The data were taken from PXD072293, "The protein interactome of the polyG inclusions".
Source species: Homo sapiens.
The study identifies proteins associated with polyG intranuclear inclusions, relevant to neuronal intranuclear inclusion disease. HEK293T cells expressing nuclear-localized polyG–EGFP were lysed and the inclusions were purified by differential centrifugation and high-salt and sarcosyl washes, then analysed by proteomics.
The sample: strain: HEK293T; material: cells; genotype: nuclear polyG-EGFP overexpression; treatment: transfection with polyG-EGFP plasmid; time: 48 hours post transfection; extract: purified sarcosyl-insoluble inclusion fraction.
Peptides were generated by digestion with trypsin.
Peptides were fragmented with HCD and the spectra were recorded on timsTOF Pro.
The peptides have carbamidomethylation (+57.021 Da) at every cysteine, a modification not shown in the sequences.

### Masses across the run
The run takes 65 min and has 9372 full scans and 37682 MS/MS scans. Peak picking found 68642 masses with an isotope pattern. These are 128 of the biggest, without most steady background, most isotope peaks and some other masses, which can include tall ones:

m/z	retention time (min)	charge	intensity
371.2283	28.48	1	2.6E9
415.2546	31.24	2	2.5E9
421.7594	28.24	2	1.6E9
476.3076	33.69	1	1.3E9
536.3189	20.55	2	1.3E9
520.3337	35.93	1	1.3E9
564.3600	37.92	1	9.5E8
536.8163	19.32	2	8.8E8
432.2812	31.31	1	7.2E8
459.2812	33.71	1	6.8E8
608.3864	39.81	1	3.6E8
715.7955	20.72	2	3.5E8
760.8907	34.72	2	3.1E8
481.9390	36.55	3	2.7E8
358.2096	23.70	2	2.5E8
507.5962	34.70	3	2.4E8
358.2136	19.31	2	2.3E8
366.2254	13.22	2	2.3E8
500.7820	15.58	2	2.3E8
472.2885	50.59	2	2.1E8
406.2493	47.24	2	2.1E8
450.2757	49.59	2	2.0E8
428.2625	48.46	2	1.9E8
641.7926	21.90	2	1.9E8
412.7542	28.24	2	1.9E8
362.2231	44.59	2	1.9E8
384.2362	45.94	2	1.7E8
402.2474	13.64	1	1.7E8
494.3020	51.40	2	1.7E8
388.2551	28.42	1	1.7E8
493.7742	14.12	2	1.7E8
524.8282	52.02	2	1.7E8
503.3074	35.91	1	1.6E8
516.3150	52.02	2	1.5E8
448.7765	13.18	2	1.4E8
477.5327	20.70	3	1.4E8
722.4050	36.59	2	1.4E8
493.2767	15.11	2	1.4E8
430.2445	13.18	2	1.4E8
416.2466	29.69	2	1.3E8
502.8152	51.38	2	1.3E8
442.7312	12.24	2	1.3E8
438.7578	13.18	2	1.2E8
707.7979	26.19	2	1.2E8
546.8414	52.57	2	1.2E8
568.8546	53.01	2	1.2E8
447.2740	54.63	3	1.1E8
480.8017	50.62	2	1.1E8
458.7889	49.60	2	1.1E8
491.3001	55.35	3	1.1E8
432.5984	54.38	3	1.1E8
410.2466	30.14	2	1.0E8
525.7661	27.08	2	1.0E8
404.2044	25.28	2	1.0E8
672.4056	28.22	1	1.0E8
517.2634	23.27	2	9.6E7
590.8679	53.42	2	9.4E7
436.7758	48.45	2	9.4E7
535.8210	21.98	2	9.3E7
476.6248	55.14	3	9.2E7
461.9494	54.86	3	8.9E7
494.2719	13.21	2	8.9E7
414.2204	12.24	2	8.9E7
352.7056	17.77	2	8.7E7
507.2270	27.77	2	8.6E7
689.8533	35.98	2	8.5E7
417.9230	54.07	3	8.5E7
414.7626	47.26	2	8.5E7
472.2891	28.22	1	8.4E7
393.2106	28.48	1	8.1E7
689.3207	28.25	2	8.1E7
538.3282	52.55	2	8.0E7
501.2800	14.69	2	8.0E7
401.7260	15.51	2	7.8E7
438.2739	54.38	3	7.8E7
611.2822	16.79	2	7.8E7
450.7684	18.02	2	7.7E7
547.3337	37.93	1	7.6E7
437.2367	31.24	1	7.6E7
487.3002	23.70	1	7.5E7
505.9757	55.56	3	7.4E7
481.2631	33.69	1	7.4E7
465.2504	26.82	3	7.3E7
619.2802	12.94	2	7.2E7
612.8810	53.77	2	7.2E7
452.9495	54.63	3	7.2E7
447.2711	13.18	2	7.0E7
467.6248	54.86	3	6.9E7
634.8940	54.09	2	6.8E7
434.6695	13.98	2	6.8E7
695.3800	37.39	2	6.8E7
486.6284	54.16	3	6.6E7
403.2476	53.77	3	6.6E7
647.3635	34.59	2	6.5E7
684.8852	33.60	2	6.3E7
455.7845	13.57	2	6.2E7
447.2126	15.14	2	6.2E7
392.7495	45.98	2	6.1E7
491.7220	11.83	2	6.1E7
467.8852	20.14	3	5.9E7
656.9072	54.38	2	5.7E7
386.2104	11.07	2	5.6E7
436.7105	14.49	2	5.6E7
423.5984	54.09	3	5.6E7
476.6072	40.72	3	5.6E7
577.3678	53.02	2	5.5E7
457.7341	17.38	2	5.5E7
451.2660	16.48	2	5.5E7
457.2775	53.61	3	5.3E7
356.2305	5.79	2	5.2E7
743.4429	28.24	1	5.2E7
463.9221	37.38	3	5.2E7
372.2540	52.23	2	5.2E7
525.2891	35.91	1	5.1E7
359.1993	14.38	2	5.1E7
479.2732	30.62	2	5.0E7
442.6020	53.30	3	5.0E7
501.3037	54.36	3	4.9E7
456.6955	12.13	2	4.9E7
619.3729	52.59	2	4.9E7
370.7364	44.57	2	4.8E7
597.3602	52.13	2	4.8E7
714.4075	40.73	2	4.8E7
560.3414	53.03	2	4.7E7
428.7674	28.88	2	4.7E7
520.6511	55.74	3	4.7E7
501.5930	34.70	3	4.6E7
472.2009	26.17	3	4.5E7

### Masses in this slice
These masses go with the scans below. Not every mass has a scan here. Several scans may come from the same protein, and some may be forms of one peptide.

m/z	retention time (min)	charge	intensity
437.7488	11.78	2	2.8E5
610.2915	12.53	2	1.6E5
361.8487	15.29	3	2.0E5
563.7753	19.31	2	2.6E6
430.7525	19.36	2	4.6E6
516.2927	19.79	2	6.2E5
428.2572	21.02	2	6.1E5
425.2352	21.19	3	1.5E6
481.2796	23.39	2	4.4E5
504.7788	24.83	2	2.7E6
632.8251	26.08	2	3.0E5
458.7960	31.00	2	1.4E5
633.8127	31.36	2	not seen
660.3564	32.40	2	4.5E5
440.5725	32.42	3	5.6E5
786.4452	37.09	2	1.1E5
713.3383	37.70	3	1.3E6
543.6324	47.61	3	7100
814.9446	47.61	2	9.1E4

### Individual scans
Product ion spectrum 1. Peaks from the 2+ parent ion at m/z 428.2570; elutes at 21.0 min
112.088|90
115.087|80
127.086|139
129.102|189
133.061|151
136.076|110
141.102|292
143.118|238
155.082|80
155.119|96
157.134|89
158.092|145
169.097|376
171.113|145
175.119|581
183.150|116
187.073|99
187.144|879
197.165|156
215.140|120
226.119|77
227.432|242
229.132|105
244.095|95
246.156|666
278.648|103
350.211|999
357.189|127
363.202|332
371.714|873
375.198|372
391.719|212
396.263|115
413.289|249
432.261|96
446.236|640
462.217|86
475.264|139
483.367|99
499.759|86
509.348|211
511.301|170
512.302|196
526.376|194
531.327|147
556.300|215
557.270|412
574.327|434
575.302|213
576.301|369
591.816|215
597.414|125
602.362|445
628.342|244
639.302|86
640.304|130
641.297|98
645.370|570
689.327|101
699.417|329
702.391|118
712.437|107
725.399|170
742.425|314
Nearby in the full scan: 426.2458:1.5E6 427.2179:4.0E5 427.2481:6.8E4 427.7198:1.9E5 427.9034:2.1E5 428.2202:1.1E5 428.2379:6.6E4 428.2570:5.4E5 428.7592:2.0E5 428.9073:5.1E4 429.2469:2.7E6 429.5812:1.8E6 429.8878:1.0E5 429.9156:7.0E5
Top candidate: IPAVK[Carbamyl]ER (probable, 85%)
Source protein: Heat shock protein 105 kDa (HSPH1, Q92598)
Peak annotations: [(175.119, "y1"), (475.264, "y3"), (574.327, "y4"), (645.370, "y5"), (742.425, "y6"), (371.714, "y6^2"), (158.092, "y1-NH3"), (628.342, "y5-NH3"), (725.399, "y6-NH3"), (363.202, "y6-NH3^2"), (183.150, "a2"), (112.088, "imm. R-NH3")]

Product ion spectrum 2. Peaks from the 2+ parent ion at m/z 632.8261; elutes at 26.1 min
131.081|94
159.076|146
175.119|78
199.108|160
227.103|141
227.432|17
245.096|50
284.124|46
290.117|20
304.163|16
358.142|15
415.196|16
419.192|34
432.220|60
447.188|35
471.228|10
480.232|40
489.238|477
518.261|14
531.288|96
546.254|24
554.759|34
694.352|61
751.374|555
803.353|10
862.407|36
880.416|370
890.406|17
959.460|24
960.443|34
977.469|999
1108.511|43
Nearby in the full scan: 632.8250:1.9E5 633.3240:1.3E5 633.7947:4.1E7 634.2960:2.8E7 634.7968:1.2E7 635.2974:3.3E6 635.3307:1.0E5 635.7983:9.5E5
Top candidate: unknown

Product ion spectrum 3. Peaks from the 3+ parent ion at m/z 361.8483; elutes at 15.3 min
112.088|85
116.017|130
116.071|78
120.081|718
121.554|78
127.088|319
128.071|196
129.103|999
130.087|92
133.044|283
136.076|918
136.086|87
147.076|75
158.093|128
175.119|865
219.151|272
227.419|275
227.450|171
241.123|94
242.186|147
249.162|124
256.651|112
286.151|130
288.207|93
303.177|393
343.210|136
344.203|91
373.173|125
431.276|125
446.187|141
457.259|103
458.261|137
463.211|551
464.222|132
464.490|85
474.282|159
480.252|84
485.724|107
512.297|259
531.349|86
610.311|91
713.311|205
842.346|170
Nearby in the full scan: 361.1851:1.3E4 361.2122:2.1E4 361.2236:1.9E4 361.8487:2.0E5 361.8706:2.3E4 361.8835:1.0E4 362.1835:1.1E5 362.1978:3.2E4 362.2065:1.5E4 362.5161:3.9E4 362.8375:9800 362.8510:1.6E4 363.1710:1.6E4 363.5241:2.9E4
Top candidate: LKESYCQR (secure, 99%)
Source protein: Small ubiquitin-related modifier 1 (SUMO1, P63165)
Peak annotations: [(175.119, "y1"), (303.177, "y2"), (463.211, "y3"), (713.311, "y5"), (842.346, "y6"), (485.724, "y7^2"), (242.186, "b2"), (458.261, "b4"), (158.093, "y1-NH3"), (286.151, "y2-NH3"), (112.088, "imm. R-NH3"), (133.044, "imm. C(cam)"), (136.076, "imm. Y")]

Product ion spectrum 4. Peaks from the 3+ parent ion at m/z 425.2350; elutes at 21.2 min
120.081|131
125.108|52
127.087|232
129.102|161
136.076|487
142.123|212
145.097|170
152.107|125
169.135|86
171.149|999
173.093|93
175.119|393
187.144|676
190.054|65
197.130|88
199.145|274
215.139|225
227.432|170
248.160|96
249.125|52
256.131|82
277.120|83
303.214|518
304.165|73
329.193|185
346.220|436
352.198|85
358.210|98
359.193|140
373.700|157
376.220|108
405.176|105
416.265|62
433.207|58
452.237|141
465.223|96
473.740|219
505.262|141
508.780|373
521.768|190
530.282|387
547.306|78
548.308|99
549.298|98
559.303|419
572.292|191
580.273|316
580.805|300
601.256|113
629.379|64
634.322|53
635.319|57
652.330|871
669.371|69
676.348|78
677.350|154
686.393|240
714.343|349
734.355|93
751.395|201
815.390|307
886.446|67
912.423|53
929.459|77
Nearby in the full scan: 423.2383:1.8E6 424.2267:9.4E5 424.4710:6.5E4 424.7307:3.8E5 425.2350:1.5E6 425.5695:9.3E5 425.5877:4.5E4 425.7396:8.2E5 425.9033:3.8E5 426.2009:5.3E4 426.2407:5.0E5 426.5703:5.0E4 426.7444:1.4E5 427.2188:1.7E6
Top candidate: LTIAEERDK[Carbamyl]R (probable, 85%)
Source protein: Small ribosomal subunit protein eS4, X isoform (RPS4X, P62701) (or a close relative)
Peak annotations: [(175.119, "y1"), (346.220, "y2"), (373.700, "y5^2"), (473.740, "y7^2"), (530.282, "y8^2"), (580.805, "y9^2"), (215.139, "b2"), (329.193, "y2-NH3"), (465.223, "y7-NH3^2"), (521.768, "y8-NH3^2"), (572.292, "y9-NH3^2"), (197.130, "b2-H2O"), (187.144, "a2")]

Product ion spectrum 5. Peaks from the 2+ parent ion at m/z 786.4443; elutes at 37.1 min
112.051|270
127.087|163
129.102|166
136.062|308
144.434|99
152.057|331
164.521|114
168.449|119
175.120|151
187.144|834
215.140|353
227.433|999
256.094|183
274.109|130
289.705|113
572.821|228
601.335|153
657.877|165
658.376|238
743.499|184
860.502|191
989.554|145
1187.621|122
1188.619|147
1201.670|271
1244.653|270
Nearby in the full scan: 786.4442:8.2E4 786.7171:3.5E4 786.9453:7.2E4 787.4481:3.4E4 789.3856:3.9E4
Top candidate: TILGPTENIK[Carbamyl]SISR (outside chance, 35%)
Source protein: Mitochondrial-processing peptidase subunit beta (PMPCB, O75439), if the peptide is right
Peak annotations: [(175.120, "y1"), (860.502, "y7"), (989.554, "y8"), (1187.621, "y10"), (1244.653, "y11"), (215.140, "b2"), (187.144, "a2"), (1188.619, "y10 M+1")]

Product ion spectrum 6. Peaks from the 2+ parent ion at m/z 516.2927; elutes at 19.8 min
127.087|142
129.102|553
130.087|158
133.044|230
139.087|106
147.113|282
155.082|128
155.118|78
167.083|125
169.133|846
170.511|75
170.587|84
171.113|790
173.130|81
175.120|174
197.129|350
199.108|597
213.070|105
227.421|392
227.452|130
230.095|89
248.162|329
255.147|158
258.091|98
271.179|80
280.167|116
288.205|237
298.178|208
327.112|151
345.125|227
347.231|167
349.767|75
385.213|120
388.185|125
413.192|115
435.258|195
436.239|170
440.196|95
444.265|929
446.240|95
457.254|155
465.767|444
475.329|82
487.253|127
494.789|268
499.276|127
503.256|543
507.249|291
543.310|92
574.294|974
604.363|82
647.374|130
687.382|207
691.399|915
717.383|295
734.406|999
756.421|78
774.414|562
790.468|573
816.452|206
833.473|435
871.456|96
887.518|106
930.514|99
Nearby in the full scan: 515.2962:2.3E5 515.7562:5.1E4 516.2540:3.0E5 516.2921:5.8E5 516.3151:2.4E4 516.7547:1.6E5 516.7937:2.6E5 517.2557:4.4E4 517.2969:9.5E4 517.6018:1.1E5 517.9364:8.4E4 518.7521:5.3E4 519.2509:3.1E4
Top candidate: TPVSEK[Carbamyl]VTK (probable, 85%)
Source protein: Albumin (ALB, P02769, Bos taurus), a common contaminant
Peak annotations: [(147.113, "y1"), (248.162, "y2"), (347.231, "y3"), (647.374, "y5"), (734.406, "y6"), (833.473, "y7"), (930.514, "y8"), (465.767, "y8^2"), (199.108, "b2"), (298.178, "b3"), (385.213, "b4"), (129.102, "y1-H2O"), (130.087, "y1-NH3"), (717.383, "y6-NH3"), (816.452, "y7-NH3"), (457.254, "y8-NH3^2"), (280.167, "b3-H2O"), (171.113, "a2"), (388.185, "SEK[Carbamyl] internal"), (487.253, "VSEK[Carbamyl] internal")]

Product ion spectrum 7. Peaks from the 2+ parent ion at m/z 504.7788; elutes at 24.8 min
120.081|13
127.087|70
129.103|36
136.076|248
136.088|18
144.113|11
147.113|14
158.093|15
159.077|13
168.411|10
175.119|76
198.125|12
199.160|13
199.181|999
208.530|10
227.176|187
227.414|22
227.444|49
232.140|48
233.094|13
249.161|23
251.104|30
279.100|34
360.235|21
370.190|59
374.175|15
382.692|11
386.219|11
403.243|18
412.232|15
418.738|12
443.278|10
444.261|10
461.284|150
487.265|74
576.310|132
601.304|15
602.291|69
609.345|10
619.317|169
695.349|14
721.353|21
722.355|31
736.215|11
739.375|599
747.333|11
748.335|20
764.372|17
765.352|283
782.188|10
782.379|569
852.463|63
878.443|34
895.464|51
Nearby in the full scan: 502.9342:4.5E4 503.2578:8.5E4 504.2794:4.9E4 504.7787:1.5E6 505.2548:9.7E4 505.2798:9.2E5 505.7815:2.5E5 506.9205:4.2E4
Top candidate: unknown

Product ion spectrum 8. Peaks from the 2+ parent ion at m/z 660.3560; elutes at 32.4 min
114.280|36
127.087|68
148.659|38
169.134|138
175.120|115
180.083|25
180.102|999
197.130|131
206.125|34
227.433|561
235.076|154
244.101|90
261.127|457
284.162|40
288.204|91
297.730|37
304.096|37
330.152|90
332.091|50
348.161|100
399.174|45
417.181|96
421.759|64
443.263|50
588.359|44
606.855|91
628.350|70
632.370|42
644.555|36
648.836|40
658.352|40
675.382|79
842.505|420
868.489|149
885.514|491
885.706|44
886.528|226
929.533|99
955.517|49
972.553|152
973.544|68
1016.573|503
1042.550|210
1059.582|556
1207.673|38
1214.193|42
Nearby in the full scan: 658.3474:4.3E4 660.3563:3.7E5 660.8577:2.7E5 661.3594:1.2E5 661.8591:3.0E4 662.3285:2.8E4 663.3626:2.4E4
Top candidate: IM[Oxidation]SSPLSK[Carbamyl]ELR (probable, 90%)
Source protein: Large ribosomal subunit protein uL24 (RPL26, P61254) (or a close relative)
Peak annotations: [(175.120, "y1"), (288.204, "y2"), (675.382, "y5"), (885.514, "y7"), (443.263, "y7^2"), (972.553, "y8"), (1059.582, "y9"), (261.127, "b2"), (348.161, "b3"), (658.352, "y5-NH3"), (868.489, "y7-NH3"), (955.517, "y8-NH3"), (1042.550, "y9-NH3"), (197.130, "b2-CH4SO"), (284.162, "b3-CH4SO"), (330.152, "b3-H2O"), (417.181, "b4-H2O")]

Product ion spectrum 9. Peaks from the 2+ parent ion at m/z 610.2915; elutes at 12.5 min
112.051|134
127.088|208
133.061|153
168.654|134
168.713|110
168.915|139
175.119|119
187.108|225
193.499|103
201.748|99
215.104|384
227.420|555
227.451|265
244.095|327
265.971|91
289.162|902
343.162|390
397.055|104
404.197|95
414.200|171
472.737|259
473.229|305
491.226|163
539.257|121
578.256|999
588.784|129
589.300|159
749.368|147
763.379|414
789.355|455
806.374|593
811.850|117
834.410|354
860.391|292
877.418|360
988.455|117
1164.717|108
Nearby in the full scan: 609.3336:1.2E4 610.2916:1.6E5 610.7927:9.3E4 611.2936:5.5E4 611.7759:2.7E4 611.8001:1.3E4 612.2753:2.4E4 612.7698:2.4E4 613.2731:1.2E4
Top candidate: VDQAGK[Carbamyl]SSDNR (probable, 90%)
Source protein: Cold-inducible RNA-binding protein (CIRBP, Q14011)
Peak annotations: [(175.119, "y1"), (289.162, "y2"), (404.197, "y3"), (491.226, "y4"), (578.256, "y5"), (749.368, "y6"), (806.374, "y7"), (877.418, "y8"), (215.104, "b2"), (343.162, "b3"), (414.200, "b4"), (789.355, "y7-NH3"), (860.391, "y8-NH3"), (988.455, "y9-NH3"), (187.108, "a2"), (244.095, "DQ internal")]

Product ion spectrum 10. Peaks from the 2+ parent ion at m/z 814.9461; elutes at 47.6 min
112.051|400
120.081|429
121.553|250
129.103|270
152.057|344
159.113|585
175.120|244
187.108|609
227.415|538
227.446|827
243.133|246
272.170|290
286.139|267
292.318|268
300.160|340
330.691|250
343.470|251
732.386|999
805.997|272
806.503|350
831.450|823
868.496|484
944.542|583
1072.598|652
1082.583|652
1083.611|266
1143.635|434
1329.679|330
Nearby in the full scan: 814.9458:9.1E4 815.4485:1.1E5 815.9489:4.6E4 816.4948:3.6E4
Top candidate: SVLDAAQIVGLNCLR (secure, 99%)
Source protein: Heat shock protein 105 kDa (HSPH1, Q92598)
Peak annotations: [(175.120, "y1"), (732.386, "y6"), (831.450, "y7"), (944.542, "y8"), (1072.598, "y9"), (1143.635, "y10"), (1329.679, "y12"), (187.108, "b2"), (159.113, "a2")]

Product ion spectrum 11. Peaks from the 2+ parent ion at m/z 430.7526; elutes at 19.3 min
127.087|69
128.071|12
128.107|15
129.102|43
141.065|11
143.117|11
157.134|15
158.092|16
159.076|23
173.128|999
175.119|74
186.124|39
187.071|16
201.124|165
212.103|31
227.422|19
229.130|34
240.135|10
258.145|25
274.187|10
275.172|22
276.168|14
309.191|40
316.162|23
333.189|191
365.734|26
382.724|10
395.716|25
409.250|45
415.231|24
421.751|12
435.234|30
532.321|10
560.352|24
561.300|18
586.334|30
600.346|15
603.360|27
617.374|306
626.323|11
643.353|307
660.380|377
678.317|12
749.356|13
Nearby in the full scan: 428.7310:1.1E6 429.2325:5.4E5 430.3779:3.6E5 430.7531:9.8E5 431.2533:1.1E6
Top candidate: SLGK[Carbamyl]VGTR (probable, 90%)
Source protein: Albumin (ALB, P02769, Bos taurus), a common contaminant
Peak annotations: [(175.119, "y1"), (276.168, "y2"), (333.189, "y3"), (603.360, "y5"), (660.380, "y6"), (201.124, "b2"), (258.145, "b3"), (158.092, "y1-NH3"), (316.162, "y3-NH3"), (415.231, "y4-NH3"), (586.334, "y5-NH3"), (643.353, "y6-NH3"), (240.135, "b3-H2O"), (173.128, "a2"), (421.751, "prec-H2O^2"), (141.065, "GT-H2O internal"), (159.076, "GT internal"), (229.130, "GK[Carbamyl] internal")]

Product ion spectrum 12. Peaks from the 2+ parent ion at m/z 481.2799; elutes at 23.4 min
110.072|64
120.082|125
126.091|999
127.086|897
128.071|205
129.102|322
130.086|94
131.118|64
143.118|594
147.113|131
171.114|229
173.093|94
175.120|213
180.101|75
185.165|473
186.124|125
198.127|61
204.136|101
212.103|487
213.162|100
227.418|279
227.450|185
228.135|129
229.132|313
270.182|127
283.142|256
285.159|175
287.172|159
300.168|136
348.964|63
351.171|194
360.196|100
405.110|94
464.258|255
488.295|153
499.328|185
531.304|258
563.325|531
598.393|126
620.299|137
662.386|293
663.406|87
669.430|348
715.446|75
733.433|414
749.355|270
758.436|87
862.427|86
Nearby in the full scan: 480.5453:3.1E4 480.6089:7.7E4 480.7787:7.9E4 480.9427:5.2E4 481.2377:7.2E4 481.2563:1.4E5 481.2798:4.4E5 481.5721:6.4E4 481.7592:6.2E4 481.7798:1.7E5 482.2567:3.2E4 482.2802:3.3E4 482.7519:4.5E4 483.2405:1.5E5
Top candidate: GK[Carbamyl]AVVLM[Oxidation]GK (probable, 85%)
Source protein: Large ribosomal subunit protein uL10 (RPLP0, P05388)
Peak annotations: [(147.113, "y1"), (204.136, "y2"), (351.171, "y3"), (464.258, "y4"), (563.325, "y5"), (662.386, "y6"), (733.433, "y7"), (229.132, "b2"), (300.168, "b3"), (758.436, "b7"), (129.102, "y1-H2O"), (130.086, "y1-NH3"), (186.124, "y2-H2O"), (287.172, "y3-CH4SO"), (499.328, "y5-CH4SO"), (598.393, "y6-CH4SO"), (669.430, "y7-CH4SO"), (212.103, "b2-NH3"), (283.142, "b3-NH3"), (270.182, "AVV internal"), (360.196, "VLM[Oxidation] internal")]

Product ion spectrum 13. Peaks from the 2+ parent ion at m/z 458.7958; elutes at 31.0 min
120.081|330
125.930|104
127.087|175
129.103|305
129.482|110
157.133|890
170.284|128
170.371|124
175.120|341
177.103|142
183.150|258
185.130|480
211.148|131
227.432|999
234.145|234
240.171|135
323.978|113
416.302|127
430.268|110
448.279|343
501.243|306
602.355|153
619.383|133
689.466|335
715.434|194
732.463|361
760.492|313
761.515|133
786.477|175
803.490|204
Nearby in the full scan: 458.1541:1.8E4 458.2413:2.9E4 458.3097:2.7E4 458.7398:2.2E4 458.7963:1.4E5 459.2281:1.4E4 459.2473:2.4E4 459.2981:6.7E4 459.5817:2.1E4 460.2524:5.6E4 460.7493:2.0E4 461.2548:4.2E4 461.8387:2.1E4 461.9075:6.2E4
Top candidate: LALK[Carbamyl]TLSK (probable, 90%)
Source protein: Pre-rRNA-processing protein TSR1 homolog (TSR1, Q2NL82) (or a close relative)
Peak annotations: [(234.145, "y2"), (448.279, "y4"), (619.383, "y5"), (732.463, "y6"), (803.490, "y7"), (185.130, "b2"), (129.103, "y1-H2O"), (430.268, "y4-H2O"), (602.355, "y5-NH3"), (715.434, "y6-NH3"), (786.477, "y7-NH3"), (157.133, "a2")]

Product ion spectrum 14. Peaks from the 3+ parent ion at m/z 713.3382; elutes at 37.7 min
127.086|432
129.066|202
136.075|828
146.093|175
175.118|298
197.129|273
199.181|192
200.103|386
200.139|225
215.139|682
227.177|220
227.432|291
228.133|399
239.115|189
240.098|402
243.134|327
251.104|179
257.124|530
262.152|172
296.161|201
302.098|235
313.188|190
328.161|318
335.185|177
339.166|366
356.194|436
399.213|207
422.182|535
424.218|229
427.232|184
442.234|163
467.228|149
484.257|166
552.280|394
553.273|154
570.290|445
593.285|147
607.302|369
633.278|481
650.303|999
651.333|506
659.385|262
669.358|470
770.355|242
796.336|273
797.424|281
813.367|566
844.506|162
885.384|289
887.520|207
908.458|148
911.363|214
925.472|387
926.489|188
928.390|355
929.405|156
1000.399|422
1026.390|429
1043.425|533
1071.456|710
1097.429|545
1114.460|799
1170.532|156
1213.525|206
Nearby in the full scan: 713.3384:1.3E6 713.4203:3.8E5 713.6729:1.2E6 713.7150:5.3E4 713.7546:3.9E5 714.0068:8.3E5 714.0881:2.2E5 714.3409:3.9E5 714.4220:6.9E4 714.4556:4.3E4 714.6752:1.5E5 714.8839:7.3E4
Top candidate: ELAQQVQQVADDYGK[Carbamyl]CSR (probable, 90%)
Source protein: Probable ATP-dependent RNA helicase DDX17 (DDX17, Q92841)
Peak annotations: [(175.118, "y1"), (262.152, "y2"), (422.182, "y3"), (593.285, "y4"), (650.303, "y5"), (813.367, "y6"), (928.390, "y7"), (1043.425, "y8"), (1114.460, "y9"), (1213.525, "y10"), (243.134, "b2"), (442.234, "b4"), (570.290, "b5"), (669.358, "b6"), (797.424, "b7"), (925.472, "b8"), (633.278, "y5-NH3"), (796.336, "y6-NH3"), (911.363, "y7-NH3"), (1026.390, "y8-NH3"), (1097.429, "y9-NH3"), (296.161, "b3-H2O"), (424.218, "b4-H2O"), (552.280, "b5-H2O"), (908.458, "b8-NH3"), (215.139, "a2"), (200.103, "AQ internal"), (200.139, "QV-CO internal"), (228.133, "QV internal"), (257.124, "QQ internal"), (302.098, "ADD internal"), (313.188, "LAQ internal"), (328.161, "AQQ internal"), (356.194, "QQV internal"), (427.232, "AQQV internal"), (136.075, "imm. Y")]

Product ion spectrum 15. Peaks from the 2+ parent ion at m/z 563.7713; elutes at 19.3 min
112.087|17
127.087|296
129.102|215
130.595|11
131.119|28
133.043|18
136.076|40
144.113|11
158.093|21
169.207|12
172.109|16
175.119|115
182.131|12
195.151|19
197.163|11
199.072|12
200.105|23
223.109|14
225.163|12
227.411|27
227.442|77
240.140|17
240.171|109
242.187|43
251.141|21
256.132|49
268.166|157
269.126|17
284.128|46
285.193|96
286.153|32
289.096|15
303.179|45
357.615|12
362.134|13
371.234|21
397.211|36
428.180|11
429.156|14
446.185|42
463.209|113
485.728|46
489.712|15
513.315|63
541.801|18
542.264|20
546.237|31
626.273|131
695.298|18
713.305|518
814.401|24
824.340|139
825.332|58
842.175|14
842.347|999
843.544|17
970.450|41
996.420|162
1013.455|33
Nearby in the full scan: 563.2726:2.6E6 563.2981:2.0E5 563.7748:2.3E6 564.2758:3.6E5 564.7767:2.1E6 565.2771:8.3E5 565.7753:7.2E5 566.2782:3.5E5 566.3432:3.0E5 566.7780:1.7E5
Relative to scan 3, the neutral mass is about 43.00 Da heavier. Shared peaks include scan 3's y1, y2, y3, y5 and y6. Moved by the same mass: that scan's b2 to 285.193.
Top candidate: LK[Carbamyl]ESYCQR (favoured, 75%); alternatively [Carbamyl]-LKESYCQR (outside chance, 10%)
Source protein: Small ubiquitin-related modifier 1 (SUMO1, P63165)
Peak annotations under the best match: [(175.119, "y1"), (303.179, "y2"), (463.209, "y3"), (626.273, "y4"), (713.305, "y5"), (842.347, "y6"), (1013.455, "y7"), (285.193, "b2"), (251.141, "b4^2"), (158.093, "y1-NH3"), (286.153, "y2-NH3"), (446.185, "y3-NH3"), (695.298, "y5-H2O"), (824.340, "y6-H2O"), (996.420, "y7-NH3"), (268.166, "b2-NH3"), (397.211, "b3-NH3"), (289.096, "CQ internal"), (112.087, "imm. R-NH3"), (133.043, "imm. C(cam)"), (136.076, "imm. Y")]

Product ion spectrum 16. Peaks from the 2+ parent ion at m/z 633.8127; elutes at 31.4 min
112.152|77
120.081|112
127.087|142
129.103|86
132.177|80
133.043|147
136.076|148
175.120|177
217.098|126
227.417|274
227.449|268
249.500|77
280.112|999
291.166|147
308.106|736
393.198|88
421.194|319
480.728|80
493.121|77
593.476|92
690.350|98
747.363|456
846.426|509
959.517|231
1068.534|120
Top candidate: CFIVGADNVGSK (probable, 90%)
Source protein: Large ribosomal subunit protein uL10 (RPLP0, P05388) (or a close relative)
Peak annotations: [(291.166, "y3"), (690.350, "y7"), (747.363, "y8"), (846.426, "y9"), (959.517, "y10"), (308.106, "b2"), (421.194, "b3"), (129.103, "y1-H2O"), (133.043, "a1"), (280.112, "a2"), (393.198, "a3"), (120.081, "imm. F")]

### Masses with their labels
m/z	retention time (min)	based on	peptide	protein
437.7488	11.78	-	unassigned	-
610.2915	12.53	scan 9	VDQAGK[Carbamyl]SSDNR	CIRBP
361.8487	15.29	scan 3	LKESYCQR	SUMO1
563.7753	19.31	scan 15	LK[Carbamyl]ESYCQR (site uncertain)	SUMO1
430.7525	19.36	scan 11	SLGK[Carbamyl]VGTR	ALB of Bos taurus, a contaminant
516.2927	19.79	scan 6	TPVSEK[Carbamyl]VTK	ALB of Bos taurus, a contaminant
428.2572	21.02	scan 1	IPAVK[Carbamyl]ER	HSPH1
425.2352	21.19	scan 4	LTIAEERDK[Carbamyl]R	RPS4X (or a close relative)
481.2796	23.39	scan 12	GK[Carbamyl]AVVLM[Oxidation]GK	RPLP0
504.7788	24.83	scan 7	unassigned	-
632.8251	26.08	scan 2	unassigned	-
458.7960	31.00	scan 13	LALK[Carbamyl]TLSK	TSR1 (or a close relative)
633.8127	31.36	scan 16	CFIVGADNVGSK	RPLP0 (or a close relative)
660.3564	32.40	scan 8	IM[Oxidation]SSPLSK[Carbamyl]ELR	RPL26 (or a close relative)
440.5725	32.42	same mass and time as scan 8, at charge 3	IM[Oxidation]SSPLSK[Carbamyl]ELR	RPL26 (or a close relative)
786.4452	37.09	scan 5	TILGPTENIK[Carbamyl]SISR (only a guess)	PMPCB, if the peptide is right
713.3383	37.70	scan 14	ELAQQVQQVADDYGK[Carbamyl]CSR	DDX17
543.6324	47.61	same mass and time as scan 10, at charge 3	SVLDAAQIVGLNCLR	HSPH1
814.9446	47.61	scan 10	SVLDAAQIVGLNCLR	HSPH1

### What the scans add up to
- Scans 1 and 10: 2 peptides of Heat shock protein 105 kDa (HSPH1, Q92598). These scans cover residues 155-169 and 347-353 of its 858 residues.
- Scans 6 and 11: 2 peptides of Albumin (ALB, P02769, Bos taurus), a common contaminant. These scans cover residues 452-459 and 490-498 of its 607 residues.
- Scans 12 and 16: 2 peptides of Large ribosomal subunit protein uL10 (RPLP0, P05388). These scans cover residues 27-38 and 49-57 of its 317 residues. 1 of the peptides could also come from a close relative.